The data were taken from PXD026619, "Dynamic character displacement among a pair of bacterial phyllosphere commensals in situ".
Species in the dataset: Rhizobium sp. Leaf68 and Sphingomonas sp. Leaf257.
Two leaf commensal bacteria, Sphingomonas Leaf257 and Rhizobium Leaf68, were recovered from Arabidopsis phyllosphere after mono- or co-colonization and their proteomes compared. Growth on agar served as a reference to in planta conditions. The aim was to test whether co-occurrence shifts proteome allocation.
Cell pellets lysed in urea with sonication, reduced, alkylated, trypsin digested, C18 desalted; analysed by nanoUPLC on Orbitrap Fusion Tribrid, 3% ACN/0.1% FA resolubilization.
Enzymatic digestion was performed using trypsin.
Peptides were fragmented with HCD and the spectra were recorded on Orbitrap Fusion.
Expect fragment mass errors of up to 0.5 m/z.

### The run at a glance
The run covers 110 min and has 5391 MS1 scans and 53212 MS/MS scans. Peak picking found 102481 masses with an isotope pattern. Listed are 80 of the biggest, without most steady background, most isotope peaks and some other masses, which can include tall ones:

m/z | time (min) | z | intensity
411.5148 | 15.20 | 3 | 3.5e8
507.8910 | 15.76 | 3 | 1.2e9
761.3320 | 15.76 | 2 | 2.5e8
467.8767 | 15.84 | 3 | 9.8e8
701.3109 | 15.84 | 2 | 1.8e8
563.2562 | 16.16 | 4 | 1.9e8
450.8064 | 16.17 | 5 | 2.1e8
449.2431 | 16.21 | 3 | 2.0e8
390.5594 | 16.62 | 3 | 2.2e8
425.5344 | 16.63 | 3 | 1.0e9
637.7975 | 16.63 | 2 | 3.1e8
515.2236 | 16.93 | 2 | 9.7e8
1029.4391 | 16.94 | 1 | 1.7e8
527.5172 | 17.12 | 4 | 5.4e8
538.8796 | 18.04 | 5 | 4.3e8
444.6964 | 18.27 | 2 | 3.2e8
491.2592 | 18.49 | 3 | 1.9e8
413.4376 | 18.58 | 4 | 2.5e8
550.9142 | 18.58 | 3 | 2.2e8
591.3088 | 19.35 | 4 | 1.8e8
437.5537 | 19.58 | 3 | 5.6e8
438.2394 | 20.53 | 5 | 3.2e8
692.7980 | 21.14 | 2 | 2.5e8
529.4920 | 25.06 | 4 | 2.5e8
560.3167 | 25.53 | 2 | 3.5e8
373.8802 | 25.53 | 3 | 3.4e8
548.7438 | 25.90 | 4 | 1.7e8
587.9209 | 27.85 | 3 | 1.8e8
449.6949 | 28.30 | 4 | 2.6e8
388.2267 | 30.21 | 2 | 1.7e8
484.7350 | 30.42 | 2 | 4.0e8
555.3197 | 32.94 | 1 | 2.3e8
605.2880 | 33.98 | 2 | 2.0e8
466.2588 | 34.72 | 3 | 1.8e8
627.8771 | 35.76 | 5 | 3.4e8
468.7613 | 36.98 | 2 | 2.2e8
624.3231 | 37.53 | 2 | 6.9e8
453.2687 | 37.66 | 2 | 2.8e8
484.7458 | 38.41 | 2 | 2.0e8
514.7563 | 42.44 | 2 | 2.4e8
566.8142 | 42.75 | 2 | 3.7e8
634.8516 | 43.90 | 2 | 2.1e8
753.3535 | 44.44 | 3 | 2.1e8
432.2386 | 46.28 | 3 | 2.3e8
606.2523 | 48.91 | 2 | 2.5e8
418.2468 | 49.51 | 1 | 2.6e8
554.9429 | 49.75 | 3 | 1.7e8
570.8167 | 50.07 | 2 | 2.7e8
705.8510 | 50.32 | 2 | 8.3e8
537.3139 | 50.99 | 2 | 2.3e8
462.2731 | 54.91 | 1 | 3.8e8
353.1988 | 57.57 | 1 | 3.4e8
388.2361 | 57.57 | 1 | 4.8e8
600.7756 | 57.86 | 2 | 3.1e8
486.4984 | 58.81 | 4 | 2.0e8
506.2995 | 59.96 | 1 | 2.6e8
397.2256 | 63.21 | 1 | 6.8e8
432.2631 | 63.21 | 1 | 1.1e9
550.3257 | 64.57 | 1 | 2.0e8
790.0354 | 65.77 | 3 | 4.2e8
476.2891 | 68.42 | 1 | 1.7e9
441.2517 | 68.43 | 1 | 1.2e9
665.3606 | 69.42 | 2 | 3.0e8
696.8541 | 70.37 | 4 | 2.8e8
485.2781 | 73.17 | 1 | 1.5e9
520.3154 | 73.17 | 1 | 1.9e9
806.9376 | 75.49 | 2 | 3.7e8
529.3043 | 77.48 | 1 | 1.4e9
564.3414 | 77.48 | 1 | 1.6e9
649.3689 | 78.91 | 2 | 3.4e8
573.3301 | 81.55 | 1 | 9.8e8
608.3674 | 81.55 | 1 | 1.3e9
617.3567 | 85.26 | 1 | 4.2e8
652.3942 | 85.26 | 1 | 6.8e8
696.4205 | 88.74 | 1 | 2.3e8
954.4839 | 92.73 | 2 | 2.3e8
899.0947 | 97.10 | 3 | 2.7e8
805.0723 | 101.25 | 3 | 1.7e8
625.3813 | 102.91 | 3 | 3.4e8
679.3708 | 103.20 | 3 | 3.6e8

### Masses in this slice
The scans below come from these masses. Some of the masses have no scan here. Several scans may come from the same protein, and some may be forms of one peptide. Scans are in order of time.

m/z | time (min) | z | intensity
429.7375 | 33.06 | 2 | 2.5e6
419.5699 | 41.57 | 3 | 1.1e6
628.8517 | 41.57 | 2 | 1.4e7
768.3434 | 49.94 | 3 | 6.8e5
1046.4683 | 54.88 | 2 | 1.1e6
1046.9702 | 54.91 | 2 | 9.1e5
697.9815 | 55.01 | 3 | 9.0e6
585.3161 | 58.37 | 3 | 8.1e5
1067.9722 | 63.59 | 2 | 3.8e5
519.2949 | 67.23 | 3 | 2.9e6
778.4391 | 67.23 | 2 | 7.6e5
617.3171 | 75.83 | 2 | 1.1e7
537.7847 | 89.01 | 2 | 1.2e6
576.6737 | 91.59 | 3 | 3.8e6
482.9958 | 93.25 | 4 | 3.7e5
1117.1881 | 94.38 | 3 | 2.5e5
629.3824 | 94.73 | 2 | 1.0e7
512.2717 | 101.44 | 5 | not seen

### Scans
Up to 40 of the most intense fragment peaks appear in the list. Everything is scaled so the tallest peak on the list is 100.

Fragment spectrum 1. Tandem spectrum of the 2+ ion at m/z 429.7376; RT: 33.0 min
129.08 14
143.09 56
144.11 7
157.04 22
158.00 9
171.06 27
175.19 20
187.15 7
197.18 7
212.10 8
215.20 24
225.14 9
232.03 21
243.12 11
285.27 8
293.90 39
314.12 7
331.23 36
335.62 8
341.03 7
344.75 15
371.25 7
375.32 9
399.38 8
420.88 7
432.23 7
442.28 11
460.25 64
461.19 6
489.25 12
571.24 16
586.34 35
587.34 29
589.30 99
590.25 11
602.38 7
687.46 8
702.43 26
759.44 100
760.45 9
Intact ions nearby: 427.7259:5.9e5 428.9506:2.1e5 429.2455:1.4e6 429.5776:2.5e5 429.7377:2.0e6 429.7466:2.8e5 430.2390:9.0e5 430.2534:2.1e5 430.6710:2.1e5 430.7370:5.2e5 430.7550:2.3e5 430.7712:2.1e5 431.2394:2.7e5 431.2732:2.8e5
Plausible peptides:
1. VGLEEVGR: very high
Protein: Hemolysin family protein (N4G62_08875, A0ABU5LQD5, Sphingomonas sanguinis)
Annotated peaks: y7 at 759.44 | y5 at 589.30 | y4 at 460.25 | y3 at 331.23 | y6 at 702.43 | y2-17 at 215.20 | b2 at 157.04 | y2 at 232.03 | y1 at 175.19 | a2 at 129.08 | y5 13C at 590.25 | y4-18 at 442.28 | y7 13C at 760.45 | b4 at 399.38 | y3-17 at 314.12 | precursor-18(2+) at 420.88 | y4 13C at 461.19

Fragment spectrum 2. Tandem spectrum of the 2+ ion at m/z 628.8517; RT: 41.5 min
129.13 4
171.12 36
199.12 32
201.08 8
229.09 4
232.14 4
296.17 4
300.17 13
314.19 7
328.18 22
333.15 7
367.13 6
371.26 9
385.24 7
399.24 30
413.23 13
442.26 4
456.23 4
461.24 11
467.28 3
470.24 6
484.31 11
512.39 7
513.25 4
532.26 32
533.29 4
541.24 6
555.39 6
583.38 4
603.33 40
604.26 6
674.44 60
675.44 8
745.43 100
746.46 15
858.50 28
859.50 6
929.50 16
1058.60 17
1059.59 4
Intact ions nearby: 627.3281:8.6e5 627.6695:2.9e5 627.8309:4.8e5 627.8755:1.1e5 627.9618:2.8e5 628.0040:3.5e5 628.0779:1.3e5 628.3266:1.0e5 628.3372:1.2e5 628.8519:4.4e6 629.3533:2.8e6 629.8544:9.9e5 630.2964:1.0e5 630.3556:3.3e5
Plausible peptides:
1. VVEAIAAAAQTGR: very high
Protein: Nitrogen regulatory protein P-II (HKX05_18675, A0A147J2S6, Sphingomonas sanguinis)
Annotated peaks: y8 at 745.43 | y7 at 674.44 | y6 at 603.33 | a2 at 171.12 | b2 at 199.12 | y5 at 532.26 | b4 at 399.24 | y9 at 858.50 | b3 at 328.18 | y11 at 1058.60 | y10 at 929.50 | y8 13C at 746.46 | a3 at 300.17 | a5 at 484.31 | y4 at 461.24 | a4 at 371.26 | y7 13C at 675.44 | y3 at 333.15 | b5 at 512.39 | a6 at 555.39 | y9 13C at 859.50 | y6 13C at 604.26 | y2 at 232.14 | b6 at 583.38 | y11 13C at 1059.59 | y5 13C at 533.29 | y10-18(2+) at 456.23

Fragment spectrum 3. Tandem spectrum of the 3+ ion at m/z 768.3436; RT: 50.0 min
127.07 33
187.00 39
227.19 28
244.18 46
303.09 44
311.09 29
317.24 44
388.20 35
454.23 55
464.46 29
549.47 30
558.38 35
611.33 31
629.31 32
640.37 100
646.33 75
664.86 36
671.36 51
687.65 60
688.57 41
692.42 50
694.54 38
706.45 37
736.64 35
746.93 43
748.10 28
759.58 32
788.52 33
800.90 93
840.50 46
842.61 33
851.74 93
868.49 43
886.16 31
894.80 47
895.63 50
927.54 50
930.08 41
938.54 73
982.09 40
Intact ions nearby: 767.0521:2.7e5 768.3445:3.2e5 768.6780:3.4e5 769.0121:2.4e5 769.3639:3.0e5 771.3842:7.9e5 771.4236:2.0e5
Plausible peptides:
1. ADGPSSSTGNGDSNESSIWHGLK: very high
Protein: Hemolysin family protein (N4G62_08875, A0ABU5LQD5, Sphingomonas sanguinis)
Annotated peaks: y5 at 640.37 | y15(2+) at 800.90 | y16(2+) at 851.74 | y18(2+) at 938.54 | y20(3+) at 687.65 | y4 at 454.23 | y8 at 927.54 | y17(2+) at 894.80 | b3 at 244.18 | y7 at 840.50 | y3 at 317.24 | y19(2+) at 982.09 | b2 at 187.00 | b13-18(2+) at 558.38 | y11(2+) at 629.31 | y8(2+) at 464.46

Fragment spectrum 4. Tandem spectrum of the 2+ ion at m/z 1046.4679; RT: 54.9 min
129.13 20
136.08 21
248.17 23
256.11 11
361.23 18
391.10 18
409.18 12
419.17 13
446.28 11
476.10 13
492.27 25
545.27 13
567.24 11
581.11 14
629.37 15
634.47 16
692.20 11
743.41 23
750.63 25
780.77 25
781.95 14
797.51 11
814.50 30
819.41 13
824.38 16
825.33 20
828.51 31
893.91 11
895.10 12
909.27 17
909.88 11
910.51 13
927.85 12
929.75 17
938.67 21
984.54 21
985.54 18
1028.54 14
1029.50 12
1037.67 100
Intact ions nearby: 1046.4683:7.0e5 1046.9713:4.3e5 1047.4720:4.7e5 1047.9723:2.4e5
Plausible peptides:
1. ESGYGSEDGPEGIANHMITK: very high
Protein: NAD-dependent succinate-semialdehyde dehydrogenase (N4G62_06415, A0ABU5LP03, Sphingomonas sanguinis)
Annotated peaks: precursor-18(2+) at 1037.67 | y16(2+) at 828.51 | y7 at 814.50 | y4 at 492.27 | y2 at 248.17 | y6 at 743.41 | y9 at 984.54 | imm(Y) at 136.08 | y18(2+) at 938.67 | b8 at 825.33 | y1-18 at 129.13 | y3 at 361.23 | y12(2+) at 634.47 | y5 at 629.37 | b6 at 581.11 | b4-18 at 419.17 | b5-18 at 476.10 | a4 at 409.18 | b7-18 at 692.20 | b3-18 at 256.11 | y17(2+) at 909.88

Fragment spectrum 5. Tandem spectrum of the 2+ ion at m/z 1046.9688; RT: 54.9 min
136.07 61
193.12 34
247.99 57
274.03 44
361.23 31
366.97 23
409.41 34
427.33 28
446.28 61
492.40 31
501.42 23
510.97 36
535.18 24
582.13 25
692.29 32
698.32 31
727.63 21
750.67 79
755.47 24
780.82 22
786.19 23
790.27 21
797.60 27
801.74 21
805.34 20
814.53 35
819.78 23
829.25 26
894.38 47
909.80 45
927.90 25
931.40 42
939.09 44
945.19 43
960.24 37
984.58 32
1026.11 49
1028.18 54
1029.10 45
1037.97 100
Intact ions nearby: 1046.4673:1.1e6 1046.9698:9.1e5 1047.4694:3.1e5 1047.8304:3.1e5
Plausible peptides:
1. ESGYGSEDGPEGIANHMITK as its M+1 isotope: high
Protein: NAD-dependent succinate-semialdehyde dehydrogenase (N4G62_06415, A0ABU5LP03, Sphingomonas sanguinis)
Annotated peaks: imm(Y) at 136.07 | y2 at 247.99 | y17(2+) at 909.80 | b3 at 274.03 | y7 at 814.53 | y9 at 984.58 | b7-18 or y13(2+) at 692.29 | y3 at 361.23 | y4 at 492.40

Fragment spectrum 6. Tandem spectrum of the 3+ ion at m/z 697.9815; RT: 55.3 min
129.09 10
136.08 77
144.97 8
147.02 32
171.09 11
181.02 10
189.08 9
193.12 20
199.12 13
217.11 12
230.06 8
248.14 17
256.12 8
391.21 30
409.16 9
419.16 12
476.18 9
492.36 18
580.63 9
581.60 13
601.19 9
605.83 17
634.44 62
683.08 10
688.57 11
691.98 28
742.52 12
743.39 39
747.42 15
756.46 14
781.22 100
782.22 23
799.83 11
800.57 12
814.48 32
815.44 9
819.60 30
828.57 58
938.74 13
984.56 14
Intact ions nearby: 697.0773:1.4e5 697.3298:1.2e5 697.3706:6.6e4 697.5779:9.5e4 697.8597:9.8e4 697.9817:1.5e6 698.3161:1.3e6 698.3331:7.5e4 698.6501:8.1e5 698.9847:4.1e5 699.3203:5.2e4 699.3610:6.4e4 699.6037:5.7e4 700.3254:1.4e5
The same neutral mass as scan 4, in a different charge state and at about the same time. Recurring here: that scan's y2, y4, y6, y7, y9, y12(2+), y16(2+) and y18(2+).
Plausible peptides:
1. ESGYGSEDGPEGIANHMITK: very high
Protein: NAD-dependent succinate-semialdehyde dehydrogenase (N4G62_06415, A0ABU5LP03, Sphingomonas sanguinis)
Annotated peaks: imm(Y) at 136.08 | y12(2+) at 634.44 | y16(2+) at 828.57 | y6 at 743.39 | y1 at 147.02 | y7 at 814.48 | y16-18(2+) at 819.60 | y4 at 492.36 | y2 at 248.14 | y11(2+) at 605.83 | y14-18(2+) at 747.42 | y9 at 984.56 | y14(2+) at 756.46 | y18(2+) at 938.74 | b2-18 at 199.12 | b2 at 217.11 | b4-18 at 419.16 | y15(2+) at 799.83 | y1-18 at 129.09 | y13-18(2+) at 683.08 | b5-18 at 476.18 | y7 13C at 815.44 | a2 at 189.08 | a4 at 409.16 | b3-18 at 256.12 | y2-18 at 230.06

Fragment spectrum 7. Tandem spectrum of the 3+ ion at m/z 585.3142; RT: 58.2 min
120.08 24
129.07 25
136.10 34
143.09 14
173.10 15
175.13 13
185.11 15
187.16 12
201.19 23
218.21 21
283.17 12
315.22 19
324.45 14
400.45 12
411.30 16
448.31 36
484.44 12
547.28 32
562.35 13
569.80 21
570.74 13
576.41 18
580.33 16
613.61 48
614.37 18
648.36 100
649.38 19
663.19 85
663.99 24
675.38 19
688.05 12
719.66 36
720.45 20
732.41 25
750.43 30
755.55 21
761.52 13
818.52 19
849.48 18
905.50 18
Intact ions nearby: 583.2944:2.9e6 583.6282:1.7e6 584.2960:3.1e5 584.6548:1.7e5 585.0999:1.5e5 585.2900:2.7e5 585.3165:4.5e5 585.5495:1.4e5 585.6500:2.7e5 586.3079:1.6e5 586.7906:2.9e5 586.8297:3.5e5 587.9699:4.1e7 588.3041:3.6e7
Plausible peptides:
1. EALHEIGVSGITVTEAK: very high
Protein: Nitrogen regulatory protein P-II (HKX05_18675, A0A147J2S6, Sphingomonas sanguinis)
Annotated peaks: y6 at 648.36 | y4 at 448.31 | y5 at 547.28 | b7 at 750.43 | b7-18 at 732.41 | b2 or y2-17 at 201.19 | y2 at 218.21 | y8 at 818.52 | b6-18 at 675.38 | y6 13C at 649.38 | b8 at 849.48 | y9 at 905.50 | b5 at 580.33 | a2 at 173.10 | y7 at 761.52 | b5-18 at 562.35

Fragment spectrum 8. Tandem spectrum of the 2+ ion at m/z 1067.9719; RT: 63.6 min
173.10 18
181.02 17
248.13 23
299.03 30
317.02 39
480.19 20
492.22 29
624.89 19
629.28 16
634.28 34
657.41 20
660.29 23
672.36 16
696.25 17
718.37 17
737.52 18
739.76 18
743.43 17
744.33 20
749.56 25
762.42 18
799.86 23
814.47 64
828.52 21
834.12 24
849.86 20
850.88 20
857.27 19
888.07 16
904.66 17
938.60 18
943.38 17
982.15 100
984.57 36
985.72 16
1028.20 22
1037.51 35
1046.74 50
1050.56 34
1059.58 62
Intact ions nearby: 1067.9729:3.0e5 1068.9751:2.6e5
Relative to scan 6, this peptide measures about 43.01 Da heavier. Shared peaks include scan 6's y4, y6, y7, y9, y12(2+), y15(2+), y16(2+) and y18(2+).
Plausible peptides:
1. (carb)-ESGYGSEDGPEGIANHMITK: high
Protein: NAD-dependent succinate-semialdehyde dehydrogenase (N4G62_06415, A0ABU5LP03, Sphingomonas sanguinis)
Annotated peaks: y19(2+) at 982.15 | y7 at 814.47 | b3 at 317.02 | y9 at 984.57 | y12(2+) at 634.28 | b3-18 at 299.03 | y4 at 492.22 | y2 at 248.13 | y15(2+) at 799.86 | y16(2+) at 828.52 | b4 at 480.19 | y18(2+) at 938.60 | b1 at 173.10 | y6 at 743.43 | y5 at 629.28 | b17(2+) at 888.07 | y9 13C at 985.72

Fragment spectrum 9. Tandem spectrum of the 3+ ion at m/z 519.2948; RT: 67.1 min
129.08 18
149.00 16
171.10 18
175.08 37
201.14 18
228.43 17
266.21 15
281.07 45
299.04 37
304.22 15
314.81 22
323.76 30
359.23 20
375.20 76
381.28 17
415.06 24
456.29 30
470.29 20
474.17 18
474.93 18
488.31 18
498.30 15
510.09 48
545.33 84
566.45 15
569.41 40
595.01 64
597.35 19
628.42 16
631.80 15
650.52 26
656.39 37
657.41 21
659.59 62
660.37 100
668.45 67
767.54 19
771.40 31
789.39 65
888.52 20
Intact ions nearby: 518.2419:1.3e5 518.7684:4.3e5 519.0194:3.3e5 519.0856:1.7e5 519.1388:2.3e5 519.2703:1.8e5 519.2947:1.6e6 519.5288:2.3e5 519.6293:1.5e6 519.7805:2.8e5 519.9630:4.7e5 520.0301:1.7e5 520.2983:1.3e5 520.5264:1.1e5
Plausible peptides:
1. VKLEVVVEDGLAER: very high
Protein: Nitrogen regulatory protein P-II (HKX05_18675, A0A147J2S6, Sphingomonas sanguinis)
Annotated peaks: y6 at 660.37 | y5 at 545.33 | y3 at 375.20 | b6 at 668.45 | y7 at 789.39 | b5 at 569.41 | y1 at 175.08 | b6-18 at 650.52 | y8 at 888.52 | b4 at 470.29 | b7 at 767.54 | b3(2+) at 171.10 | y4 at 488.31 | y2 at 304.22

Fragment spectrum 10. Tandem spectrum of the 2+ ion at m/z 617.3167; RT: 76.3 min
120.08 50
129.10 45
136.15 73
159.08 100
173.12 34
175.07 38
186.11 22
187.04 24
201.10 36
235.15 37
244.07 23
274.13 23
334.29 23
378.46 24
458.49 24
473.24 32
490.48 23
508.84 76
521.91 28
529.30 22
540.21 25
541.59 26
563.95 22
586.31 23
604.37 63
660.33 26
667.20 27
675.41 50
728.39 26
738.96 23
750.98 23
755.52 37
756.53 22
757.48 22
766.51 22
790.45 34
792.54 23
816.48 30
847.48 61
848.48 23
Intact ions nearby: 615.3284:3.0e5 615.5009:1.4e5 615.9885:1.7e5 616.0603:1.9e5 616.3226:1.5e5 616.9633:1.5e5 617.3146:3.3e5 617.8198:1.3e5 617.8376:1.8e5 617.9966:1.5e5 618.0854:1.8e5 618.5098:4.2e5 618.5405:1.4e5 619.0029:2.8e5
Plausible peptides:
1. LSWGDAPFGGVK: high
Protein: NAD-dependent succinate-semialdehyde dehydrogenase (N4G62_06415, A0ABU5LP03, Sphingomonas sanguinis)
Annotated peaks: imm(W) at 159.08 | y6 at 604.37 | y9 at 847.48 | y7 at 675.41 | imm(F) at 120.08 | y1-18 at 129.10 | b2 at 201.10 | y8 at 790.45 | a2 at 173.12 | y6-18 at 586.31 | y9 13C at 848.48

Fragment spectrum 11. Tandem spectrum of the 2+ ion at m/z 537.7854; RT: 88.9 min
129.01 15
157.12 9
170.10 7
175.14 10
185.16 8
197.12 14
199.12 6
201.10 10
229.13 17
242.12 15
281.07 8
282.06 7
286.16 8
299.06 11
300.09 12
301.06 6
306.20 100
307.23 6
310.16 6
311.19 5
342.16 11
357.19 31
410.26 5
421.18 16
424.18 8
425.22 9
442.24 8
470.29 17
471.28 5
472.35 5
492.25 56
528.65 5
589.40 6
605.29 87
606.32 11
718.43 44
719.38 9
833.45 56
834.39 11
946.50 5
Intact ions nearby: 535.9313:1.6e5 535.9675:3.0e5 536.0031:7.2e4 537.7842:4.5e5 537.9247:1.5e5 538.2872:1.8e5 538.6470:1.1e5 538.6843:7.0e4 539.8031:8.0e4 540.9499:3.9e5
Plausible peptides:
1. GALDLLADMR: very high
Protein: Hemolysin family protein (N4G62_08875, A0ABU5LQD5, Sphingomonas sanguinis)
Annotated peaks: y2 at 306.20 | y5 at 605.29 | y7 at 833.45 | y4 at 492.25 | y6 at 718.43 | b4 at 357.19 | b5 at 470.29 | y3 at 421.18 | b2 at 129.01 | b3 at 242.12 | y5 13C at 606.32 | y7 13C at 834.39 | y1 at 175.14 | y6 13C at 719.38 | y1-18 at 157.12 | a5 at 442.24 | y8 at 946.50 | b5 13C at 471.28

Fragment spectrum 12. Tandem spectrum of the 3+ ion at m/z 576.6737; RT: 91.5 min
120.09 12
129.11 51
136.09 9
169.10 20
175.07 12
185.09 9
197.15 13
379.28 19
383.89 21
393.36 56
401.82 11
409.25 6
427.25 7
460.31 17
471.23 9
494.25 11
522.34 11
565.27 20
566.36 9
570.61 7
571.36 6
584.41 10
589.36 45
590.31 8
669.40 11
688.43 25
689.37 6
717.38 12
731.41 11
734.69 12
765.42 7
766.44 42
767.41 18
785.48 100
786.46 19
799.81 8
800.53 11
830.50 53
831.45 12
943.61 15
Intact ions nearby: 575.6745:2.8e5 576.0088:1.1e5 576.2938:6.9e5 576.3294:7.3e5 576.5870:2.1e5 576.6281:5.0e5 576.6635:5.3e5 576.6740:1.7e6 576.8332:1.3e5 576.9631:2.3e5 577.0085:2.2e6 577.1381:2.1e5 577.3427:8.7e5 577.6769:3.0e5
Plausible peptides:
1. IGDGKIFVIPVETALR: very high
Protein: Nitrogen regulatory protein P-II (HKX05_18675, A0A147J2S6, Sphingomonas sanguinis)
Annotated peaks: y7 at 785.48 | y7(2+) at 393.36 | b8 at 830.50 | y5 at 589.36 | y6 at 688.43 | y7 13C at 786.46 | y4 at 460.31 | b9 at 943.61 | imm(F) at 120.09 | b8 13C at 831.45 | y1 at 175.07 | b7 at 731.41 | b6 at 584.41 | b5 at 471.23 | y5 13C at 590.31 | y6 13C at 689.37 | y5-18 at 571.36

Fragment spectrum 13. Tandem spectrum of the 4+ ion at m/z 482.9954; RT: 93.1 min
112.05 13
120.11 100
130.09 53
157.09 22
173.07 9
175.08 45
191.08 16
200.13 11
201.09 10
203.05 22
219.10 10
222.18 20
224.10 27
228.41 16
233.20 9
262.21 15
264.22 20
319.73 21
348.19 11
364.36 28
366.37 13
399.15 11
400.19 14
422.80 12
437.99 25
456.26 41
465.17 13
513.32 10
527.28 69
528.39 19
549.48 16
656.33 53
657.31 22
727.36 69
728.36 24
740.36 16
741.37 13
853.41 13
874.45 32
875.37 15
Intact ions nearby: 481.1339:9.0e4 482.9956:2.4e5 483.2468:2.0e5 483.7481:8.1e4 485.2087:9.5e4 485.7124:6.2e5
Plausible peptides:
1. TTFDHLVQIFAEAGHSR: very high
Protein: Hemolysin family protein (N4G62_08875, A0ABU5LQD5, Sphingomonas sanguinis)
Annotated peaks: imm(F) at 120.11 | y5 at 527.28 | y7 at 727.36 | y6 at 656.33 | y1 or a2 at 175.08 | y4 at 456.26 | y8 at 874.45 | y7(2+) at 364.36 | y8(2+) at 437.99 | y7 13C at 728.36 | b2 at 203.05 | y1-18 at 157.09 | y6 13C at 657.31 | y5(2+) at 264.22 | y10-18(2+) at 549.48 | y2 at 262.21 | y8 13C at 875.37 | b4 at 465.17 | y3(2+) at 200.13 | y3 at 399.15

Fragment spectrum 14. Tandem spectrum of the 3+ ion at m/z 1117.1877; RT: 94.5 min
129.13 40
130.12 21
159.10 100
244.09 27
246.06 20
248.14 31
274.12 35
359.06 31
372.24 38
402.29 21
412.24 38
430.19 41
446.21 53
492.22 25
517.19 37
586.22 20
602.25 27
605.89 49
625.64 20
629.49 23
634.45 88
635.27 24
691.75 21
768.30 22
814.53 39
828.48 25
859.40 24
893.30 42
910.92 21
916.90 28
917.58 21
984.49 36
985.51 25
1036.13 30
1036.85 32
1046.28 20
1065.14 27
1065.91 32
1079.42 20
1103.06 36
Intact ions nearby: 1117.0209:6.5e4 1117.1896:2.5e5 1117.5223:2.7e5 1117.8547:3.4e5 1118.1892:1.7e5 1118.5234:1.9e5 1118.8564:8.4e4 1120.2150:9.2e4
Plausible peptides:
1. (carb)-LSWGDAPFGGVKESGYGSEDGPEGIANHMITK: low
Protein: NAD-dependent succinate-semialdehyde dehydrogenase (N4G62_06415, A0ABU5LP03, Sphingomonas sanguinis), if the peptide is right
Annotated peaks: imm(W) at 159.10 | y12(2+) at 634.45 | y11(2+) at 605.89 | y26(3+) at 893.30 | b3 at 430.19 | a1 or y1-18 at 129.13 | y7 at 814.53 | y6(2+) at 372.24 | y9 at 984.49 | y2 at 248.14 | y30(3+) at 1036.13 | y27(3+) at 916.90 | b2 at 244.09 | y31(3+) at 1065.14 | b5 at 602.25 | y4 at 492.22 | y16(2+) at 828.48 | y9 13C at 985.51 | b18-18(2+) or y27-18(3+) at 910.92 | y13(2+) at 691.75 | a3 at 402.29 | y20(2+) at 1046.28

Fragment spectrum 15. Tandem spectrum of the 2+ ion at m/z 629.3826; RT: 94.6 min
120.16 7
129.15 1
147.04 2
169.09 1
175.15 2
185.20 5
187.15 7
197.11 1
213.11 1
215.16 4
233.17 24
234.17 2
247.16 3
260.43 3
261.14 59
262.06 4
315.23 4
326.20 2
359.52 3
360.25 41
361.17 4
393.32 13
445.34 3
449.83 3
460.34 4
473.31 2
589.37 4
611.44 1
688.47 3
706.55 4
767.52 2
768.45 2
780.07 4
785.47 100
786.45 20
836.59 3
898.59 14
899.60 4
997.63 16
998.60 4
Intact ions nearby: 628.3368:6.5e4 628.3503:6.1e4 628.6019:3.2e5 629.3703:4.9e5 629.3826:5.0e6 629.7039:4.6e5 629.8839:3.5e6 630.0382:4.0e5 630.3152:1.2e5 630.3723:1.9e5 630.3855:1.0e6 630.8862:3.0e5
Relative to scan 12, the neutral mass is about 470.25 Da lighter. The peaks in common include scan 12's y1, y4, y5, y6, y7 and y7(2+). Shifted by that mass: that scan's b7 to 261.14 (b2 here), b8 to 360.25 (b3 here), b9 to 473.31 (b4 here).
Plausible peptides:
1. IFVIPVETALR: very high
Protein: Nitrogen regulatory protein P-II (HKX05_18675, A0A147J2S6, Sphingomonas sanguinis)
Annotated peaks: y7 at 785.47 | b2 at 261.14 | b3 at 360.25 | a2 at 233.17 | y7 13C at 786.45 | y9 at 997.63 | y8 at 898.59 | y7(2+) at 393.32 | imm(F) at 120.16 | y5 at 589.37 | y4 at 460.34 | y9 13C at 998.60 | b3 13C at 361.17 | b8 at 899.60 | a4 at 445.34 | y8(2+) at 449.83 | y6 at 688.47 | y7-17 at 768.45 | y1 at 175.15 | b4 at 473.31 | y7-18 at 767.52

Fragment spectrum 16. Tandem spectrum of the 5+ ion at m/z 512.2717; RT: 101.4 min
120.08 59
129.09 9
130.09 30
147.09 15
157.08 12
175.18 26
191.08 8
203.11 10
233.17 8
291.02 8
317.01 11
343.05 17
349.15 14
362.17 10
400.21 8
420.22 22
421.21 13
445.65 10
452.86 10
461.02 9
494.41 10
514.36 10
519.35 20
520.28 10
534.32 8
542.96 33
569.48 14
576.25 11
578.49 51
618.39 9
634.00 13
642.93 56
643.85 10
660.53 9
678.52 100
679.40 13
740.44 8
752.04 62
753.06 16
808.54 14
Against scan 13, the neutral mass is about 628.37 Da heavier. Shared peaks include scan 13's b2. Shifted by that mass, divided by the ion's charge: scan 13's y3(2+) to 514.36 (y8(2+) here), y5(2+) to 578.49 (y10(2+) here), y7(2+) to 678.52 (y12(2+) here), y8(2+) to 752.04 (y13(2+) here).
Plausible peptides:
1. TTFDHLVQIFAEAGHSRLPVYR: very high
Protein: Hemolysin family protein (N4G62_08875, A0ABU5LQD5, Sphingomonas sanguinis)
Annotated peaks: y12(2+) at 678.52 | y13(2+) at 752.04 | imm(F) at 120.08 | y11(2+) at 642.93 | y10(2+) at 578.49 | y9(2+) at 542.96 | y1 at 175.18 | y3-17 at 420.22 | y14(2+) at 808.54 | y11-18(2+) at 634.00 | y1-18 at 157.08 | y12(3+) at 452.86 | y8(2+) at 514.36 | b2 at 203.11 | b4(2+) at 233.17 | y4 at 534.32

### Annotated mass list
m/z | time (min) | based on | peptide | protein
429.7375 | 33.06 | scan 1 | VGLEEVGR | Hemolysin family protein (A0ABU5LQD5)
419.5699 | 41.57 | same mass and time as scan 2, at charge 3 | VVEAIAAAAQTGR | Nitrogen regulatory protein P-II (A0A147J2S6)
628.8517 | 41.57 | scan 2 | VVEAIAAAAQTGR | Nitrogen regulatory protein P-II (A0A147J2S6)
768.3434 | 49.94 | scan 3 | ADGPSSSTGNGDSNESSIWHGLK | Hemolysin family protein (A0ABU5LQD5)
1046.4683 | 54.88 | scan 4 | ESGYGSEDGPEGIANHMITK | NAD-dependent succinate-semialdehyde dehydrogenase (A0ABU5LP03)
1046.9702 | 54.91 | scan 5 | ESGYGSEDGPEGIANHMITK as its M+1 isotope | NAD-dependent succinate-semialdehyde dehydrogenase (A0ABU5LP03)
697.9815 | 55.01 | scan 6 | ESGYGSEDGPEGIANHMITK | NAD-dependent succinate-semialdehyde dehydrogenase (A0ABU5LP03)
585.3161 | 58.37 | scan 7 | EALHEIGVSGITVTEAK | Nitrogen regulatory protein P-II (A0A147J2S6)
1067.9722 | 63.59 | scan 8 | (carb)-ESGYGSEDGPEGIANHMITK | NAD-dependent succinate-semialdehyde dehydrogenase (A0ABU5LP03)
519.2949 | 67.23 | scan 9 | VKLEVVVEDGLAER | Nitrogen regulatory protein P-II (A0A147J2S6)
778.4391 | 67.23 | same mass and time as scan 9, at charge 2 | VKLEVVVEDGLAER | Nitrogen regulatory protein P-II (A0A147J2S6)
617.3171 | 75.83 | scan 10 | LSWGDAPFGGVK | NAD-dependent succinate-semialdehyde dehydrogenase (A0ABU5LP03)
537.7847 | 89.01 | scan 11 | GALDLLADMR | Hemolysin family protein (A0ABU5LQD5)
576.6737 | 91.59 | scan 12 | IGDGKIFVIPVETALR | Nitrogen regulatory protein P-II (A0A147J2S6)
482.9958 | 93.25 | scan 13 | TTFDHLVQIFAEAGHSR | Hemolysin family protein (A0ABU5LQD5)
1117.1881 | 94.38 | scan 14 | (carb)-LSWGDAPFGGVKESGYGSEDGPEGIANHMITK (only a guess) | NAD-dependent succinate-semialdehyde dehydrogenase (A0ABU5LP03), if the peptide is right
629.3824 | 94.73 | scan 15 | IFVIPVETALR | Nitrogen regulatory protein P-II (A0A147J2S6)
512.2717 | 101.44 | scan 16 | TTFDHLVQIFAEAGHSRLPVYR | Hemolysin family protein (A0ABU5LQD5)

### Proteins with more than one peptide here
- Scans 1, 3, 11, 13 and 16: 5 peptides of Hemolysin family protein (N4G62_08875, A0ABU5LQD5, Sphingomonas sanguinis). These scans cover residues 2-24, 95-116, 160-169 and 228-235 of its 301 residues.
- Scans 2, 7, 9, 12 and 15: 5 peptides of Nitrogen regulatory protein P-II (HKX05_18675, A0A147J2S6, Sphingomonas sanguinis). These scans cover residues 18-34 and 59-101 of its 112 residues.
- Scans 4, 5, 6, 8 and 10: 2 peptides of NAD-dependent succinate-semialdehyde dehydrogenase (N4G62_06415, A0ABU5LP03, Sphingomonas sanguinis). These scans cover residues 443-474 of its 479 residues. Scan 14 may belong here too.